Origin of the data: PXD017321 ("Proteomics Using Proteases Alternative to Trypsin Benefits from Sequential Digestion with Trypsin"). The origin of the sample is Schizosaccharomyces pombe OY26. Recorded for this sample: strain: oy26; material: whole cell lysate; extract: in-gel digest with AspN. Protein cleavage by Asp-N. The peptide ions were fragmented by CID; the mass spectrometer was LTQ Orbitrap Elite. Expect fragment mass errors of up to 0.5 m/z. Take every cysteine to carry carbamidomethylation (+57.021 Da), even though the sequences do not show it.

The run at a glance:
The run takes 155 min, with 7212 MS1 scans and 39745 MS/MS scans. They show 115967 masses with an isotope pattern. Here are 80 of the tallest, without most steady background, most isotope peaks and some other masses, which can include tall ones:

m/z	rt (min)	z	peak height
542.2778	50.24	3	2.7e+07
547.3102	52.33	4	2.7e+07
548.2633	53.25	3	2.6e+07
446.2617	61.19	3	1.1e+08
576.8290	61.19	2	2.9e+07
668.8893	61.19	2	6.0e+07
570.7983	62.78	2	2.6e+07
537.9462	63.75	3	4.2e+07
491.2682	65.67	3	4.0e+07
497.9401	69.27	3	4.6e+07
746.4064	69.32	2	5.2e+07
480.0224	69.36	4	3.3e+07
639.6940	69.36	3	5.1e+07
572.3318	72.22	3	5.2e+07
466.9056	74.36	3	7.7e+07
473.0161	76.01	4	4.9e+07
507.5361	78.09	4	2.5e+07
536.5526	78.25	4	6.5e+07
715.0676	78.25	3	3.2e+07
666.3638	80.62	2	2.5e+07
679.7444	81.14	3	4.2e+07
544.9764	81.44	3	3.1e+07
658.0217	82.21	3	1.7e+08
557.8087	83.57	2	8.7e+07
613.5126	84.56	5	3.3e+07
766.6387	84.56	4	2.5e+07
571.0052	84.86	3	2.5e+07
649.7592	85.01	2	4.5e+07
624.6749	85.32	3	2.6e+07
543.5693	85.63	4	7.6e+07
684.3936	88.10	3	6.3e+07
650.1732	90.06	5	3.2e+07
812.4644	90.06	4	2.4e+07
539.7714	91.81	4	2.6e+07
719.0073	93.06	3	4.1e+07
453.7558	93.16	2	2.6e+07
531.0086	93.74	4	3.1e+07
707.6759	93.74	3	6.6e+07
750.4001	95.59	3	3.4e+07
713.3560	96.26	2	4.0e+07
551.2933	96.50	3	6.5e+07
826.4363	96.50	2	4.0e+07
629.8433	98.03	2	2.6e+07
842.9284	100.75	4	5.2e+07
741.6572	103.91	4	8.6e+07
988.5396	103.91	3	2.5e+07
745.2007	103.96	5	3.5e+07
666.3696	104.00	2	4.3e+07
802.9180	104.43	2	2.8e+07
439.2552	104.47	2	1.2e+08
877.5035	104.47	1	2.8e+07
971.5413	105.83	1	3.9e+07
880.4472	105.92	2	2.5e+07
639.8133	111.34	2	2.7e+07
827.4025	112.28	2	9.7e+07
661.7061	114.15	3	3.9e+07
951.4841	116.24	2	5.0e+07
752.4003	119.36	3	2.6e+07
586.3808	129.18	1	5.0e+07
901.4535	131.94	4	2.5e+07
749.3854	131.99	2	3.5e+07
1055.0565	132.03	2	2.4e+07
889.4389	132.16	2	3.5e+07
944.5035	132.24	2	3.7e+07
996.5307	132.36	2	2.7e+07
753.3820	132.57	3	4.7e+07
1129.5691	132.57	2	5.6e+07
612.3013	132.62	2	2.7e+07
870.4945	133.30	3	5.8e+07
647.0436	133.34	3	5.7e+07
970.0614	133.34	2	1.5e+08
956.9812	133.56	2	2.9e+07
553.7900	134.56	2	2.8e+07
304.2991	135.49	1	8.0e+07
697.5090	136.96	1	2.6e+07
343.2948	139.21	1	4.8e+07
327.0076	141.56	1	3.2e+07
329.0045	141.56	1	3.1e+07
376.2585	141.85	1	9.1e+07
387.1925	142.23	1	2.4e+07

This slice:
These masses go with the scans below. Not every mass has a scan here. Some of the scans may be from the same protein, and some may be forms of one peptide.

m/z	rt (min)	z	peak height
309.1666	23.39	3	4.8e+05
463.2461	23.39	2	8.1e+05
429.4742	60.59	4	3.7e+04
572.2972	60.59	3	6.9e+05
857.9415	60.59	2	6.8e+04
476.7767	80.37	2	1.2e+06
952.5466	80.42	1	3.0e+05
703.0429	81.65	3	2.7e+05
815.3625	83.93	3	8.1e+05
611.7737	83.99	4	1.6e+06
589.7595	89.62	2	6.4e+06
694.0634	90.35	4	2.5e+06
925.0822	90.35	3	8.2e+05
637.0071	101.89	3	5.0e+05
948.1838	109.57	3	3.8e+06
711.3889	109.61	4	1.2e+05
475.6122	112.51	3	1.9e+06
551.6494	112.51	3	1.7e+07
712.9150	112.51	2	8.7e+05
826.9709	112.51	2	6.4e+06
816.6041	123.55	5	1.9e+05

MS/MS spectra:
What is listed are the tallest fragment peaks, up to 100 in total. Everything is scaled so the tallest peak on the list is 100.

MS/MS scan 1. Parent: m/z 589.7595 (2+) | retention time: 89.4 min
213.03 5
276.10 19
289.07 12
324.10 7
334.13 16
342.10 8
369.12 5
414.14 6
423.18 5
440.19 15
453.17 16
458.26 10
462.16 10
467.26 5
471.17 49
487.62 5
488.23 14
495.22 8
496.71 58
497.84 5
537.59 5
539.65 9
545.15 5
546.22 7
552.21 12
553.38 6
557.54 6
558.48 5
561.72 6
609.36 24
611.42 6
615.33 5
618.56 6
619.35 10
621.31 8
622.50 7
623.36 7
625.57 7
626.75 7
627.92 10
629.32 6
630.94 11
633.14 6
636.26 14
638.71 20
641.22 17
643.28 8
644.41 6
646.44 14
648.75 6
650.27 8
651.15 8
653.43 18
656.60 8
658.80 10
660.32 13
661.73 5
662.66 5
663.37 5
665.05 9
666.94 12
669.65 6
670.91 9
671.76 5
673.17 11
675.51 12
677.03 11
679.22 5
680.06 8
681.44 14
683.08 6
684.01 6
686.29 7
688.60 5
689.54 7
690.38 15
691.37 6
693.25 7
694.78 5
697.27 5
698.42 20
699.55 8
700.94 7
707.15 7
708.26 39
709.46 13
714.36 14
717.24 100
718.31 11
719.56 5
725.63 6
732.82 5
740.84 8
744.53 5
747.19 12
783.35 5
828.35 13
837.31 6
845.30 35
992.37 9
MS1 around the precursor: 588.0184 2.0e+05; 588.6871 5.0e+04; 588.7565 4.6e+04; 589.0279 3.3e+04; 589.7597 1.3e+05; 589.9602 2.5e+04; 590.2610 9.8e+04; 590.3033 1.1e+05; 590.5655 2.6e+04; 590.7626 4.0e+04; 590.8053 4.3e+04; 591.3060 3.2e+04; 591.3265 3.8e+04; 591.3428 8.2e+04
Assignments: 213.03 y2 | 324.10 y3-H2O | 334.13 b3 | 342.10 y3 | 453.17 y4-H2O | 462.16 b4 | 471.17 y4 | 496.71 y8²⁺ | 552.21 y5-H2O or b9²⁺ | 609.36 b5 | 690.38 b6-H2O | 691.37 b6-H2O 13C | 708.26 b6 | 717.24 y6 | 718.31 y6 13C | 828.35 y7-NH3 | 837.31 b7 | 845.30 y7 | 992.37 y8
Interpretation: DAFQFVEEHG
Confidence: very strong

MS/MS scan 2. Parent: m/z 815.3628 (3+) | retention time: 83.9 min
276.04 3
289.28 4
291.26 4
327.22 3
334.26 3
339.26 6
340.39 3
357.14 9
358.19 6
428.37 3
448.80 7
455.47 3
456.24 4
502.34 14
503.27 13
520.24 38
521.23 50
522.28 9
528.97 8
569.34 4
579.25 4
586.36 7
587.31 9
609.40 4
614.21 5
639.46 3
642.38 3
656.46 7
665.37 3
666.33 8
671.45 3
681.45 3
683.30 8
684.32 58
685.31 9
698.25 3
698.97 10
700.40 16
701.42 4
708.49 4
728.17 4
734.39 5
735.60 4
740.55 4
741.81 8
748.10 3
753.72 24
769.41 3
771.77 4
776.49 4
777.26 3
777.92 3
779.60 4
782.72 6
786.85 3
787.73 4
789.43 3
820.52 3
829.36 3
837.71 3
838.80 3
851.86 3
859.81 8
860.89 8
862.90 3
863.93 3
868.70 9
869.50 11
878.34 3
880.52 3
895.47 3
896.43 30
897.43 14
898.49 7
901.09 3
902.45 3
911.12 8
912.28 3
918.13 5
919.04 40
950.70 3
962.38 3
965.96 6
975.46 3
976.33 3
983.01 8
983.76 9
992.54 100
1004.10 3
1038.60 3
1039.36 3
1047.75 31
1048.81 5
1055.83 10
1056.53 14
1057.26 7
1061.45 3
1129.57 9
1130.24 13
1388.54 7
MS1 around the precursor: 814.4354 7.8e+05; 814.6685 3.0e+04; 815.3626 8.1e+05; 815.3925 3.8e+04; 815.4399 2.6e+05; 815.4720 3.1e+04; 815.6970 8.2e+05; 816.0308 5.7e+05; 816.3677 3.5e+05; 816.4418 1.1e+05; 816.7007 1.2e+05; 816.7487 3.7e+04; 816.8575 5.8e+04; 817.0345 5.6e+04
Relative to scan 1, the neutral mass is about 1265.56 Da heavier. Shared peaks include scan 1's b3 and b5. Shifted by that mass, divided by the ion's charge: that scan's y8²⁺ to 1129.57 (y19²⁺ here).
Assignments: 291.26 y3 | 334.26 b3 | 428.37 y4 | 609.40 b5 | 614.21 y5 | 671.45 y12²⁺ | 753.72 y19³⁺ | 868.70 y15²⁺ | 896.43 y8 | 897.43 y8 13C | 983.01 y17-H2O²⁺ | 1055.83 y18²⁺ | 1056.53 y9 | 1129.57 y19²⁺ | 1388.54 b12
Interpretation: DAFQFVEEHGEVCPANWHKGS
Confidence: very strong

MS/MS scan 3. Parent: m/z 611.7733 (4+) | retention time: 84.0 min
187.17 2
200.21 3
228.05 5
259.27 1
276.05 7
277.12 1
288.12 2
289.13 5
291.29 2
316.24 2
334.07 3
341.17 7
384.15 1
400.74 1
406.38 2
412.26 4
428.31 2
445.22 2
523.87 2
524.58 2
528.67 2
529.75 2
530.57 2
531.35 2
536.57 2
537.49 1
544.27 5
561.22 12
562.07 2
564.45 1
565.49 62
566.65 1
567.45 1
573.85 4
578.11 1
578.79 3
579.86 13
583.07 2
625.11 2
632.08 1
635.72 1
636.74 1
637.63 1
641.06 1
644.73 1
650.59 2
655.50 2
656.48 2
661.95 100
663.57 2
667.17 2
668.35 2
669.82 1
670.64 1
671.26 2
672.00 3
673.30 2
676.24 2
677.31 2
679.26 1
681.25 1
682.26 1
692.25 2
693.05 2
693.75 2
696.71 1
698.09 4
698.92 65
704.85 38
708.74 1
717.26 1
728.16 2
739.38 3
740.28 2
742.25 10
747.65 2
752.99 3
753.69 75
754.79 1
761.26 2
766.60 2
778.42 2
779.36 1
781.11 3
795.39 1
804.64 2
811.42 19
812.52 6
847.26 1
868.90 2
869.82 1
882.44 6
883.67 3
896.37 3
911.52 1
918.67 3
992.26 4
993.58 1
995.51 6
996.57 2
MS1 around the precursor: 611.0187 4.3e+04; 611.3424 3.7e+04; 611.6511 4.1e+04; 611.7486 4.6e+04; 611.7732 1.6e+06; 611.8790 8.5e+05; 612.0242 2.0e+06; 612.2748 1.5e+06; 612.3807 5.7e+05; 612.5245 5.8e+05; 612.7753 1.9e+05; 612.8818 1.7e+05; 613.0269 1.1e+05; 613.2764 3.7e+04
The same neutral mass as scan 2, in a different charge state and at about the same time. Shared peaks include scan 2's b3, y8 and y19³⁺.
Assignments: 334.07 b3 | 445.22 b4-NH3 | 579.86 y15³⁺ | 661.95 y17³⁺ | 753.69 y19³⁺ | 896.37 y8 | 918.67 y16²⁺
Interpretation: DAFQFVEEHGEVCPANWHKGS
Confidence: very strong

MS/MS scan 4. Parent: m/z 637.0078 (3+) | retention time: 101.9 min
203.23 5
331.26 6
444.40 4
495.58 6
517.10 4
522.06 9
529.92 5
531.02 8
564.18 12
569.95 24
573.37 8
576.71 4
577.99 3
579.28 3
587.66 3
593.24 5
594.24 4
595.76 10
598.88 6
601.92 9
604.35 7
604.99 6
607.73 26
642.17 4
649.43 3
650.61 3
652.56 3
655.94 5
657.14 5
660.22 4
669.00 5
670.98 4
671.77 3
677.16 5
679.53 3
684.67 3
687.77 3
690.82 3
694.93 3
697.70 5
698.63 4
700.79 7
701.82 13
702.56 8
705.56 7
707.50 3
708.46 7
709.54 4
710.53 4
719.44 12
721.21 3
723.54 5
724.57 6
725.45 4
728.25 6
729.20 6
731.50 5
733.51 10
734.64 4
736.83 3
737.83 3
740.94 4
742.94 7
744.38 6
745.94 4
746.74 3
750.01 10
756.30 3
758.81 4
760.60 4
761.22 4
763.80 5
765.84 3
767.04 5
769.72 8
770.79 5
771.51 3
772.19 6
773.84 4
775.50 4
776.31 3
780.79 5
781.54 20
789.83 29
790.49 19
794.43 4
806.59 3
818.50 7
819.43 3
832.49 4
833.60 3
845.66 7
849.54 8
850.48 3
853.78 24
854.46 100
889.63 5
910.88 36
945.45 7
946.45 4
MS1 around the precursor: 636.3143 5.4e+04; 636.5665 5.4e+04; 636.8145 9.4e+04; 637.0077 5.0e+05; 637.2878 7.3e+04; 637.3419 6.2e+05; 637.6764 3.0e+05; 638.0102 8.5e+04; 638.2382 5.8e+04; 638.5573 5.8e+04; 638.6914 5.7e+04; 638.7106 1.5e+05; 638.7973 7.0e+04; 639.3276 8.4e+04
Assignments: 203.23 y2 | 331.26 y3 | 444.40 y4 | 522.06 b11-H2O²⁺ | 569.95 b16³⁺ | 573.37 y5 | 607.73 b17³⁺ | 719.44 b7 | 733.51 b14²⁺ | 789.83 b15²⁺ | 818.50 b8 | 819.43 b8 13C | 849.54 y7 | 850.48 y7 13C | 853.78 b16²⁺ | 910.88 b17²⁺
Interpretation: DFKGTAVVNGAFEEIKLA
Confidence: very strong

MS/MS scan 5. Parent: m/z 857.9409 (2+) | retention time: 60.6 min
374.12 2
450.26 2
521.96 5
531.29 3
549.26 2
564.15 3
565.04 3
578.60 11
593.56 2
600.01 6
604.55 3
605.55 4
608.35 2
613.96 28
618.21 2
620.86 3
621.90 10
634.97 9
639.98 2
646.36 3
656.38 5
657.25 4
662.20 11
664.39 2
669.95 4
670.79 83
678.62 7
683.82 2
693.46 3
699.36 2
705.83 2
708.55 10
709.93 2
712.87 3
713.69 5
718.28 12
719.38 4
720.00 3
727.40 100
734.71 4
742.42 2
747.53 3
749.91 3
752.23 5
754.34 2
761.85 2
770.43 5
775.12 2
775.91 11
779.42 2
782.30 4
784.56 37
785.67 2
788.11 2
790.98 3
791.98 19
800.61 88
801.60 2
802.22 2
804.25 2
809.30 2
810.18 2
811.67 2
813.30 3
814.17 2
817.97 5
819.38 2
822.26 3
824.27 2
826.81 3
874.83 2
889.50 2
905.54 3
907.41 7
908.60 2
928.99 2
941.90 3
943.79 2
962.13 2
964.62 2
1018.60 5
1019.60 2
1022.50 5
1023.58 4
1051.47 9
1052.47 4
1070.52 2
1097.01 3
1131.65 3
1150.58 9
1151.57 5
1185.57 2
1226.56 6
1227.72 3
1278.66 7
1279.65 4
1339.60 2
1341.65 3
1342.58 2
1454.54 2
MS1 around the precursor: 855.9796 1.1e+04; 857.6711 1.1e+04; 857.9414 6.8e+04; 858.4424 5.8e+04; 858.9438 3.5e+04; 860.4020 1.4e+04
Assignments: 621.90 b11²⁺ | 646.36 b6-H2O | 664.39 b6 | 693.46 y6 | 708.55 y12²⁺ | 775.91 b14-NH3²⁺ or b14-H2O²⁺ | 784.56 b14²⁺ | 800.61 y14²⁺ | 907.41 b8 | 908.60 b8 13C | 1022.50 b9 | 1023.58 b9 13C | 1051.47 y9 | 1052.47 y9 13C | 1150.58 y10 | 1151.57 y10 13C | 1185.57 b10 | 1278.66 y11 | 1279.65 y11 13C | 1341.65 b12 | 1342.58 b12 13C
Interpretation: DPSHKVSRDYGVLIE
Confidence: very strong

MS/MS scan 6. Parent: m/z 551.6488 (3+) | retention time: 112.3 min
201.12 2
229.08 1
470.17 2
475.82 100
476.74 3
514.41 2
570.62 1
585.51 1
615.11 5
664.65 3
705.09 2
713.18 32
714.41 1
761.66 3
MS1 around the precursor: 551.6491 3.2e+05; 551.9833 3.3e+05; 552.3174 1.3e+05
Assignments: 229.08 b2 | 475.82 y13³⁺ | 514.41 y4 | 615.11 y11²⁺ | 664.65 y12²⁺ | 713.18 y13²⁺ | 761.66 b14²⁺
Interpretation: DLPVGRSVDEALRLL
Confidence: very strong

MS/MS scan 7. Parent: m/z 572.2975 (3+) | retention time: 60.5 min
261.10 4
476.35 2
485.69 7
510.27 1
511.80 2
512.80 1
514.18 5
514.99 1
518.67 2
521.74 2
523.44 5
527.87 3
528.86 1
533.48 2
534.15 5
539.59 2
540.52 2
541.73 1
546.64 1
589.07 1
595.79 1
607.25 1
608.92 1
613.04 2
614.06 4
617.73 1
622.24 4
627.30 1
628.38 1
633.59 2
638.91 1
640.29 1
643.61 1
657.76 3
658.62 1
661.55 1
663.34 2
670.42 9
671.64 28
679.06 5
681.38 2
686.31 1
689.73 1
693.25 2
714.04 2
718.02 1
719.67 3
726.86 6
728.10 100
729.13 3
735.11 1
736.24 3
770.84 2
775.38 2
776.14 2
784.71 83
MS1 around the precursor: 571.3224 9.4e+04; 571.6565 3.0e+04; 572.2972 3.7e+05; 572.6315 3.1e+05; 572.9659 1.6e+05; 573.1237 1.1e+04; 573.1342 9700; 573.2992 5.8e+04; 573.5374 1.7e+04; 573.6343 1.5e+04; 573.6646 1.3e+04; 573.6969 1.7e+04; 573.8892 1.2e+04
Assignments: 261.10 y2 | 671.64 b12²⁺ | 728.10 b13²⁺ | 784.71 b14²⁺
Interpretation: DPSHKVSRDYGVLIE
Confidence: strong

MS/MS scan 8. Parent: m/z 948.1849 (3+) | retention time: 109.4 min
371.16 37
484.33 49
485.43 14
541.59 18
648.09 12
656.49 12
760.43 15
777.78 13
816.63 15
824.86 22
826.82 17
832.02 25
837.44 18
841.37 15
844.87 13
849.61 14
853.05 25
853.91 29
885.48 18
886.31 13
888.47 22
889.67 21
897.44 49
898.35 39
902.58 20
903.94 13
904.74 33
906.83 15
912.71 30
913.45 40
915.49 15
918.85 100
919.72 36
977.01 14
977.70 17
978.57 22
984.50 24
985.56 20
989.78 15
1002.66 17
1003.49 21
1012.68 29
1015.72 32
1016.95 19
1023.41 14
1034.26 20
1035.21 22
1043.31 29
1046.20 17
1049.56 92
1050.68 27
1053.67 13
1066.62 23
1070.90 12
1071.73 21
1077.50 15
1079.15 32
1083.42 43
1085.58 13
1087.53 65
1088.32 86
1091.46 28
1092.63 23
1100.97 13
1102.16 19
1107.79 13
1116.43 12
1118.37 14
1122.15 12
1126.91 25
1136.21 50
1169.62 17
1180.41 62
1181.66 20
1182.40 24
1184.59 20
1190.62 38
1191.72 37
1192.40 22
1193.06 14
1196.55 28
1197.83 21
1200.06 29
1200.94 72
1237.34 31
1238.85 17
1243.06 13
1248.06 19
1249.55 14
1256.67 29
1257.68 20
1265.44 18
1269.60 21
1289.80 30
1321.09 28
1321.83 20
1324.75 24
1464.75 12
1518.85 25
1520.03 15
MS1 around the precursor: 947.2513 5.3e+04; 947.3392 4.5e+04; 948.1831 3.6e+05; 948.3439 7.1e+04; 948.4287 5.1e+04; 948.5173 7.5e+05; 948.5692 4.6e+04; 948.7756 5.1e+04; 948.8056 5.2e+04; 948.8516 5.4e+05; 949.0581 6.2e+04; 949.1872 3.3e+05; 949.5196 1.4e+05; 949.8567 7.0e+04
Relative to scan 4, this peptide measures about 933.53 Da heavier. The peaks in common include scan 4's y7. Moved by the same mass, divided by the ion's charge: scan 4's b14²⁺ to 1200.06 (b23²⁺ here), b15²⁺ to 1256.67 (b24²⁺ here), b17³⁺ to 918.85 (b26³⁺ here).
Assignments: 371.16 b3 | 484.33 b4 | 485.43 b4 13C | 837.44 b8 | 849.61 y7 | 897.44 y17²⁺ | 918.85 b26³⁺ | 1003.49 y19²⁺ | 1049.56 b10 | 1050.68 b10 13C | 1087.53 y21²⁺ | 1091.46 y10 | 1092.63 y10 13C | 1180.41 y23²⁺ | 1190.62 y11 | 1196.55 b11 | 1200.06 b23²⁺ | 1256.67 b24²⁺ | 1289.80 y12 | 1324.75 b12 | 1464.75 b14-H2O | 1518.85 y15 | 1520.03 y15 13C
Interpretation: [Acetyl]-SLQIGKPAPDFKGTAVVNGAFEEIKLA
Confidence: very strong

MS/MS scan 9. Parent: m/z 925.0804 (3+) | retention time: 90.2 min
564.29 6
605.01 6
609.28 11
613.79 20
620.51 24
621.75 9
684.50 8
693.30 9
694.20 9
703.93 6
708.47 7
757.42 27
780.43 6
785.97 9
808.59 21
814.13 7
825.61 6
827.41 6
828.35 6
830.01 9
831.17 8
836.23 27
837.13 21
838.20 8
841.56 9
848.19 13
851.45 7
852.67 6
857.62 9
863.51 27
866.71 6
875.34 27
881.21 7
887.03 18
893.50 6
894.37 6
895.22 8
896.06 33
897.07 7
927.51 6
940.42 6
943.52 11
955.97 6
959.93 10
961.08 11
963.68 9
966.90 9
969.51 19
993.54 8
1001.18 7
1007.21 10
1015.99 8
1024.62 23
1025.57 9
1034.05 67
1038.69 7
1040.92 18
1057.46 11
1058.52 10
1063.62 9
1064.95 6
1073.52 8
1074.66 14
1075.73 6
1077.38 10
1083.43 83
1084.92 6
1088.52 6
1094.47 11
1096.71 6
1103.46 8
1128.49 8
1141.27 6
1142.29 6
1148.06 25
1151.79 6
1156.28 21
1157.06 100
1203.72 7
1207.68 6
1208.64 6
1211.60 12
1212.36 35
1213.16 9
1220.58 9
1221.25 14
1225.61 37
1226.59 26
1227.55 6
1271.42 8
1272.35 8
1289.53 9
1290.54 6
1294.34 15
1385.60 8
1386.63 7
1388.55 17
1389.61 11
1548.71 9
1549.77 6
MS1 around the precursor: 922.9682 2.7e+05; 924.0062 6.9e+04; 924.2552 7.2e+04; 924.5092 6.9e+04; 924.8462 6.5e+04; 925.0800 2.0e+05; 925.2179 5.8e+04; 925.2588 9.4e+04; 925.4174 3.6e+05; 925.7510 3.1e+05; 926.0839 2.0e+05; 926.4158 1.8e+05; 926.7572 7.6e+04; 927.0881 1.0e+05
Relative to scan 2, this peptide measures about 329.15 Da heavier. The peaks in common include scan 2's b5 and b12. Moved by the same mass: scan 2's y3 to 620.51 (y6 here), y4 to 757.42 (y7 here), y5 to 943.52 (y8 here), y8 to 1225.61 (y11 here), y9 to 1385.60 (y12 here).
Assignments: 609.28 b5 | 620.51 y6 | 693.30 y12²⁺ | 708.47 b6 | 757.42 y7 | 836.23 y15²⁺ | 887.03 y23³⁺ | 943.52 y8 | 1057.46 y9 | 1077.38 b18²⁺ | 1083.43 y19²⁺ | 1103.46 b9 | 1128.49 y10 | 1207.68 y11-H2O | 1220.58 y21²⁺ | 1225.61 y11 | 1226.59 y11 13C | 1271.42 b22²⁺ or b11-H2O | 1289.53 b11 | 1290.54 b11 13C | 1294.34 y22²⁺ | 1385.60 y12 | 1386.63 y12 13C | 1388.55 b12 | 1389.61 b12 13C | 1548.71 b13 | 1549.77 b13 13C
Interpretation: DAFQFVEEHGEVCPANWHKGSDTI
Confidence: very strong

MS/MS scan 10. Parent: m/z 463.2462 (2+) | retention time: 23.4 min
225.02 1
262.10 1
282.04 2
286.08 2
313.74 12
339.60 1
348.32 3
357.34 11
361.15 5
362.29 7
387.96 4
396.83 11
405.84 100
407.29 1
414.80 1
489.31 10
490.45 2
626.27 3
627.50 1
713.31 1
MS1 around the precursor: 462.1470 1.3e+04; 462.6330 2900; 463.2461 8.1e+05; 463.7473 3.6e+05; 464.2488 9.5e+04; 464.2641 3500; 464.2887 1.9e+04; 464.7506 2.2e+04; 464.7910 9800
Compared with scan 5, the neutral mass is about 789.39 Da lighter. Moved by the same mass, divided by the ion's charge: that scan's y9 to 262.10 (y2 here), y10 to 361.15 (y3 here), y11 to 489.31 (y4 here), y12²⁺ to 313.74 (y5²⁺ here), y14²⁺ to 405.84 (y7²⁺ here).
Assignments: 262.10 y2 | 282.04 b3-H2O | 313.74 y5²⁺ | 348.32 y6-H2O²⁺ | 357.34 y6²⁺ | 361.15 y3 | 396.83 y7-H2O²⁺ | 405.84 y7²⁺ | 489.31 y4 | 490.45 y4 13C | 626.27 y5
Interpretation: DPSHKVSR
Confidence: very strong

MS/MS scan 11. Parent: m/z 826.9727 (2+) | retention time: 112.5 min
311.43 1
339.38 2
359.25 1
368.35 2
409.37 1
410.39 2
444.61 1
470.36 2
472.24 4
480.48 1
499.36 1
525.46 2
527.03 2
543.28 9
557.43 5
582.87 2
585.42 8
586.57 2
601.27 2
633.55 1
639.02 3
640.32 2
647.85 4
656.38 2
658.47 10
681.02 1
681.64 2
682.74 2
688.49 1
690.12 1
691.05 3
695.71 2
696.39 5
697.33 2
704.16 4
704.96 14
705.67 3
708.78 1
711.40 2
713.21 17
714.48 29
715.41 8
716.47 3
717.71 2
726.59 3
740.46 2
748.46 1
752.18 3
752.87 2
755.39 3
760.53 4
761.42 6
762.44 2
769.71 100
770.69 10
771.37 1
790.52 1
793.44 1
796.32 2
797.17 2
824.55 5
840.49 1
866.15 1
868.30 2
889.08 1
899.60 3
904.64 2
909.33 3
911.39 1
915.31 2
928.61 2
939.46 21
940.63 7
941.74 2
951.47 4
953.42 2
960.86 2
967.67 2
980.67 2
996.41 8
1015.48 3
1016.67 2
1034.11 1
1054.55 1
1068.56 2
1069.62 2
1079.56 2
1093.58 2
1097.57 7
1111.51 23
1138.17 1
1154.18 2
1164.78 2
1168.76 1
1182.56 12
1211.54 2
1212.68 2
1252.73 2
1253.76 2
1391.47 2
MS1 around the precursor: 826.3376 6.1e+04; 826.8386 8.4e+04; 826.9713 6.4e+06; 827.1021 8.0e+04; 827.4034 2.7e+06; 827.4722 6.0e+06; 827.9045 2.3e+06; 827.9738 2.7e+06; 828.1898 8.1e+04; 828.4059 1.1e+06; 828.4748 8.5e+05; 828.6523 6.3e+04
Assignments: 585.42 y5 | 704.96 b13²⁺ | 713.21 y13²⁺ | 714.48 y6 | 715.41 y6 13C | 769.71 y14²⁺ | 824.55 b8 | 928.61 y8 | 939.46 b9 | 940.63 b9 13C | 1015.48 y9 | 1016.67 y9 13C | 1111.51 a11
Interpretation: DLPVGRSVDEALRLL
Confidence: very strong

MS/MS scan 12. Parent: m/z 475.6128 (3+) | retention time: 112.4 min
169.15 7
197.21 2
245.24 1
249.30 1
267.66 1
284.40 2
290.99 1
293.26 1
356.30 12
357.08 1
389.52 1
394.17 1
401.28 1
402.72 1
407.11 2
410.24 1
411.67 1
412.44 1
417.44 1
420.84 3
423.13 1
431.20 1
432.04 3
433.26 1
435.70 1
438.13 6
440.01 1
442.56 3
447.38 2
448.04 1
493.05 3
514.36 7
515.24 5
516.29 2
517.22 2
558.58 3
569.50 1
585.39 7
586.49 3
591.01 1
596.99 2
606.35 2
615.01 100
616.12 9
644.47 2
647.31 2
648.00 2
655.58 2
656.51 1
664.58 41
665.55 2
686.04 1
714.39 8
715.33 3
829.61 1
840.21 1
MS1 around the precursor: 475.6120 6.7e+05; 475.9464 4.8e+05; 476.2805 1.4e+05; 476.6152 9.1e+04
Against scan 6, this peptide measures about 228.11 Da lighter. The two peak together, so the shorter may have broken off the longer in the ion source. Recurring here: that scan's y4, y11²⁺ and y12²⁺.
Assignments: 169.15 a2 | 197.21 b2 | 356.30 b7²⁺ | 420.84 b8²⁺ | 514.36 y4 | 585.39 y5 | 615.01 y11²⁺ | 664.58 y12²⁺ | 714.39 y6 | 715.33 y6 13C
Interpretation: PVGRSVDEALRLL
Confidence: very strong

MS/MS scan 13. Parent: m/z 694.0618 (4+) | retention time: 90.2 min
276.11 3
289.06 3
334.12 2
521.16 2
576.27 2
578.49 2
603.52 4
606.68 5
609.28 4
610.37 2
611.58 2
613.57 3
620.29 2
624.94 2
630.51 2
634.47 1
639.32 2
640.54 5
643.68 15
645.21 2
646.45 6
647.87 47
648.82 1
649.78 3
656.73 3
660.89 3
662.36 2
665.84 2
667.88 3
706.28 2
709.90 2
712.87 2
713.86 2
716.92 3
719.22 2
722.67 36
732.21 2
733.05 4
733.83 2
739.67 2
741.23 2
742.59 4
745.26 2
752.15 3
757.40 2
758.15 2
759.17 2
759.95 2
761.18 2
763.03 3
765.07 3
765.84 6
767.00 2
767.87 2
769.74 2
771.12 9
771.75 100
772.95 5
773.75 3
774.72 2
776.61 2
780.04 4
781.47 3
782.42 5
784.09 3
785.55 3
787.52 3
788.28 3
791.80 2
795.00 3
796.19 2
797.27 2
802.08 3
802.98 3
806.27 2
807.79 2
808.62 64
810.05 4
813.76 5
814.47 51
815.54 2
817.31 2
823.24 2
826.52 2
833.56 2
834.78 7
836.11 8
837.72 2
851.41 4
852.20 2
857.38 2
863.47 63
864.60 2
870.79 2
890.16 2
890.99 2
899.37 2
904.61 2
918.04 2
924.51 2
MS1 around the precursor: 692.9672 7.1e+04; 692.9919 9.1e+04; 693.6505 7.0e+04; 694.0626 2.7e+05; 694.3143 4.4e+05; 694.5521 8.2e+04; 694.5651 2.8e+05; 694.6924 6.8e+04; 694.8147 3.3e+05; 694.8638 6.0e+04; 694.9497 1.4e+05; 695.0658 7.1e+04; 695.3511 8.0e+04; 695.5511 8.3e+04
Compared with scan 2, the neutral mass is about 329.15 Da heavier. Recurring here: scan 2's b3 and b5. Moved by the same mass, divided by the ion's charge: that scan's y19³⁺ to 863.47 (y22³⁺ here).
Assignments: 334.12 b3 | 609.28 b5 | 610.37 b5 13C | 722.67 y19³⁺ | 771.75 y20³⁺ | 814.47 b14-H2O²⁺ or y21³⁺ | 863.47 y22³⁺
Interpretation: DAFQFVEEHGEVCPANWHKGSDTI
Confidence: very strong

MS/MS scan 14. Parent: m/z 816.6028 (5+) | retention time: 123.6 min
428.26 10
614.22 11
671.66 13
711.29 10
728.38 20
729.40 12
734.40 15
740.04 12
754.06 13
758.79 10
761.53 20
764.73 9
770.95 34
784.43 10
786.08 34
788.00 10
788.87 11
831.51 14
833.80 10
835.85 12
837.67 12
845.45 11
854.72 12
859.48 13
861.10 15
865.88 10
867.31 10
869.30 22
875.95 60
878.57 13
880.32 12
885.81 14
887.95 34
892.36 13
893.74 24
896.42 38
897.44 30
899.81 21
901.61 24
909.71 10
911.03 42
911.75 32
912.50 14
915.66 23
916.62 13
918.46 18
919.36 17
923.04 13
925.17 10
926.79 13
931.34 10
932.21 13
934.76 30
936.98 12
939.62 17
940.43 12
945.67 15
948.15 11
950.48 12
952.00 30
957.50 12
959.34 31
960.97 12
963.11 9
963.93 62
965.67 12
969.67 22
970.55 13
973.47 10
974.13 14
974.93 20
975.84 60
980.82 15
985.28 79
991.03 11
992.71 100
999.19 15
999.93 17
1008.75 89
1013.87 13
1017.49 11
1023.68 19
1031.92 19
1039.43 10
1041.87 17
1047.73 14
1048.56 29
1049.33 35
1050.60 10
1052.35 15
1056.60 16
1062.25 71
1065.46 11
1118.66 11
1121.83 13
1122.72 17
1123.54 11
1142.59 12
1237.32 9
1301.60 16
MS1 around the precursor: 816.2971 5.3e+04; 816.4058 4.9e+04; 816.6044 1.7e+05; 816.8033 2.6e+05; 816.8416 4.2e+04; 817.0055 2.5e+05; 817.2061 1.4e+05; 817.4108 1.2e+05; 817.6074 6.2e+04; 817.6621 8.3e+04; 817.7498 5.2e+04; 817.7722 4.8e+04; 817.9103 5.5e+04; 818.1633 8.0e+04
Assignments: 428.26 y4 | 614.22 y5 | 728.38 y6 | 729.40 y6 13C | 761.53 b14²⁺ | 875.95 b16²⁺ | 896.42 y8 | 911.03 b17²⁺ | 939.62 b9 | 940.43 b9 13C | 1048.56 b19²⁺
Interpretation: DLPVGRSVDEALRLLDAFQFVEEHGEVCPANWHKGS picked at isotope +1
Confidence: weak
Runners-up: DLPVGRSVDEALRLLDAFQFVEEHGEVCPAN[Deamidated]WHKGS, very weak; DLPVGRSVDEALRLLDAFQ[Deamidated]FVEEHGEVCPANWHKGS, very weak

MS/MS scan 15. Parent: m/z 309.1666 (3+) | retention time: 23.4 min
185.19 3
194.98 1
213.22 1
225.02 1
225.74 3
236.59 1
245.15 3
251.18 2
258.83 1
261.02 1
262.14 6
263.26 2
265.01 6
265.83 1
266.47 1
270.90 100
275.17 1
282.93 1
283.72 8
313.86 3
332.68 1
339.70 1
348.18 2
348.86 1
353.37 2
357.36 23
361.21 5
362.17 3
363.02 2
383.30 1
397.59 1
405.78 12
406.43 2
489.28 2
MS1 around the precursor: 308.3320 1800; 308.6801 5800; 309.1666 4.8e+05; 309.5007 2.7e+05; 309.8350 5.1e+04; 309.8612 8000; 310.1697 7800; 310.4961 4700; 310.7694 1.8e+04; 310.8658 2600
The same neutral mass as scan 10, at another charge and at about the same time. The peaks in common include scan 10's y2, y3, y5²⁺, y6²⁺ and y7²⁺.
Assignments: 185.19 a2 | 262.14 y2 | 270.90 y7³⁺ | 313.86 y5²⁺ | 357.36 y6²⁺ | 361.21 y3 | 405.78 y7²⁺
Interpretation: DPSHKVSR
Confidence: very strong

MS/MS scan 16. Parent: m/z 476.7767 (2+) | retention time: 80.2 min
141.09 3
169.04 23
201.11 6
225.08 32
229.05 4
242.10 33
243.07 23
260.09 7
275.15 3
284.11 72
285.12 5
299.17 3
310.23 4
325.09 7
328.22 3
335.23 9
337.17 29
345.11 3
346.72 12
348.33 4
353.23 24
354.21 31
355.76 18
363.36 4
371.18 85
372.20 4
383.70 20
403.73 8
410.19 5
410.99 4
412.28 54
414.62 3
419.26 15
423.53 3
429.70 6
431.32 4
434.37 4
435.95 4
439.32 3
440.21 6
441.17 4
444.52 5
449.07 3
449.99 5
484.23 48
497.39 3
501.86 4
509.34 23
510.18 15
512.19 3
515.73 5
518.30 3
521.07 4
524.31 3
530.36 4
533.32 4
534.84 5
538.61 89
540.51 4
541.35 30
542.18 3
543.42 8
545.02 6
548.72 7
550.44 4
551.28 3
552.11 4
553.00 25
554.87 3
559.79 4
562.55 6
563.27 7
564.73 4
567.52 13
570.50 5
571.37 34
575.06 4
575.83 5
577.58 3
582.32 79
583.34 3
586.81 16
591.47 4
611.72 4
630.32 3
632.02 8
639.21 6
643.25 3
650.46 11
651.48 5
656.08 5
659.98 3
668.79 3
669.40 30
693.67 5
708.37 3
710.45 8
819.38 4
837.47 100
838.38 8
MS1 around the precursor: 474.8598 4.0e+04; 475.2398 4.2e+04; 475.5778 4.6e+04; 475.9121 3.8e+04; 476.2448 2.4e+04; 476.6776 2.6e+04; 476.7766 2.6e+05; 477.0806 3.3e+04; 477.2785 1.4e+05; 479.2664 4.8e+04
Against scan 8, the neutral mass is about 1889.99 Da lighter. The peaks in common include scan 8's b3, b4 and b8.
Assignments: 169.04 y2-H2O | 225.08 b2-H2O | 284.11 y3 | 335.23 b6²⁺ | 353.23 b3-H2O | 354.21 b3-NH3 | 355.76 y7²⁺ | 371.18 b3 | 372.20 b3 13C | 383.70 b7²⁺ | 412.28 y4 | 419.26 b8²⁺ | 484.23 b4 | 541.35 b5 | 542.18 b5 13C | 582.32 y6 | 583.34 y6 13C | 669.40 b6 | 710.45 y7 | 837.47 b8 | 838.38 b8 13C
Interpretation: [Acetyl]-SLQIGKPAP
Confidence: very strong

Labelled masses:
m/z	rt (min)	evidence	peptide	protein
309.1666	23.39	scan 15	DPSHKVSR	tpx1
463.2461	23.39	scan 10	DPSHKVSR	tpx1
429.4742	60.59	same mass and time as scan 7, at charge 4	DPSHKVSRDYGVLIE	tpx1
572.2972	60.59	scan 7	DPSHKVSRDYGVLIE	tpx1
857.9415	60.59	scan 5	DPSHKVSRDYGVLIE	tpx1
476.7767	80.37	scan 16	[Acetyl]-SLQIGKPAP	tpx1
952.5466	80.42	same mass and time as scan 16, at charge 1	[Acetyl]-SLQIGKPAP	tpx1
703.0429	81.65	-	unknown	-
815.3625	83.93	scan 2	DAFQFVEEHGEVCPANWHKGS	tpx1
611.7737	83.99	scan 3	DAFQFVEEHGEVCPANWHKGS	tpx1
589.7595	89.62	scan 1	DAFQFVEEHG	tpx1
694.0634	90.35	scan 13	DAFQFVEEHGEVCPANWHKGSDTI	tpx1
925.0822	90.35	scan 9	DAFQFVEEHGEVCPANWHKGSDTI	tpx1
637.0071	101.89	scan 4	DFKGTAVVNGAFEEIKLA	tpx1
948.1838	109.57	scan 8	[Acetyl]-SLQIGKPAPDFKGTAVVNGAFEEIKLA	tpx1
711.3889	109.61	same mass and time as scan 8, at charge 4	[Acetyl]-SLQIGKPAPDFKGTAVVNGAFEEIKLA	tpx1
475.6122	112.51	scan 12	PVGRSVDEALRLL	tpx1
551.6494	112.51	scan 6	DLPVGRSVDEALRLL	tpx1
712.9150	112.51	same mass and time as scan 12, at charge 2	PVGRSVDEALRLL	tpx1
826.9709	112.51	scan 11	DLPVGRSVDEALRLL	tpx1
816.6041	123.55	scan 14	DLPVGRSVDEALRLLDAFQFVEEHGEVCPANWHKGS picked at isotope +1 (uncertain)	tpx1, if the peptide is right

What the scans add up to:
- Scans 1, 2, 3, 4, 5, 6, 7, 8, 9, 10, 11, 12, 13, 15 and 16: 10 peptides of Peroxiredoxin tpx1 (tpx1, O74887). These scans cover residues 2-28, 103-117 and 142-180 of its 192 residues. Scan 14 may belong here too.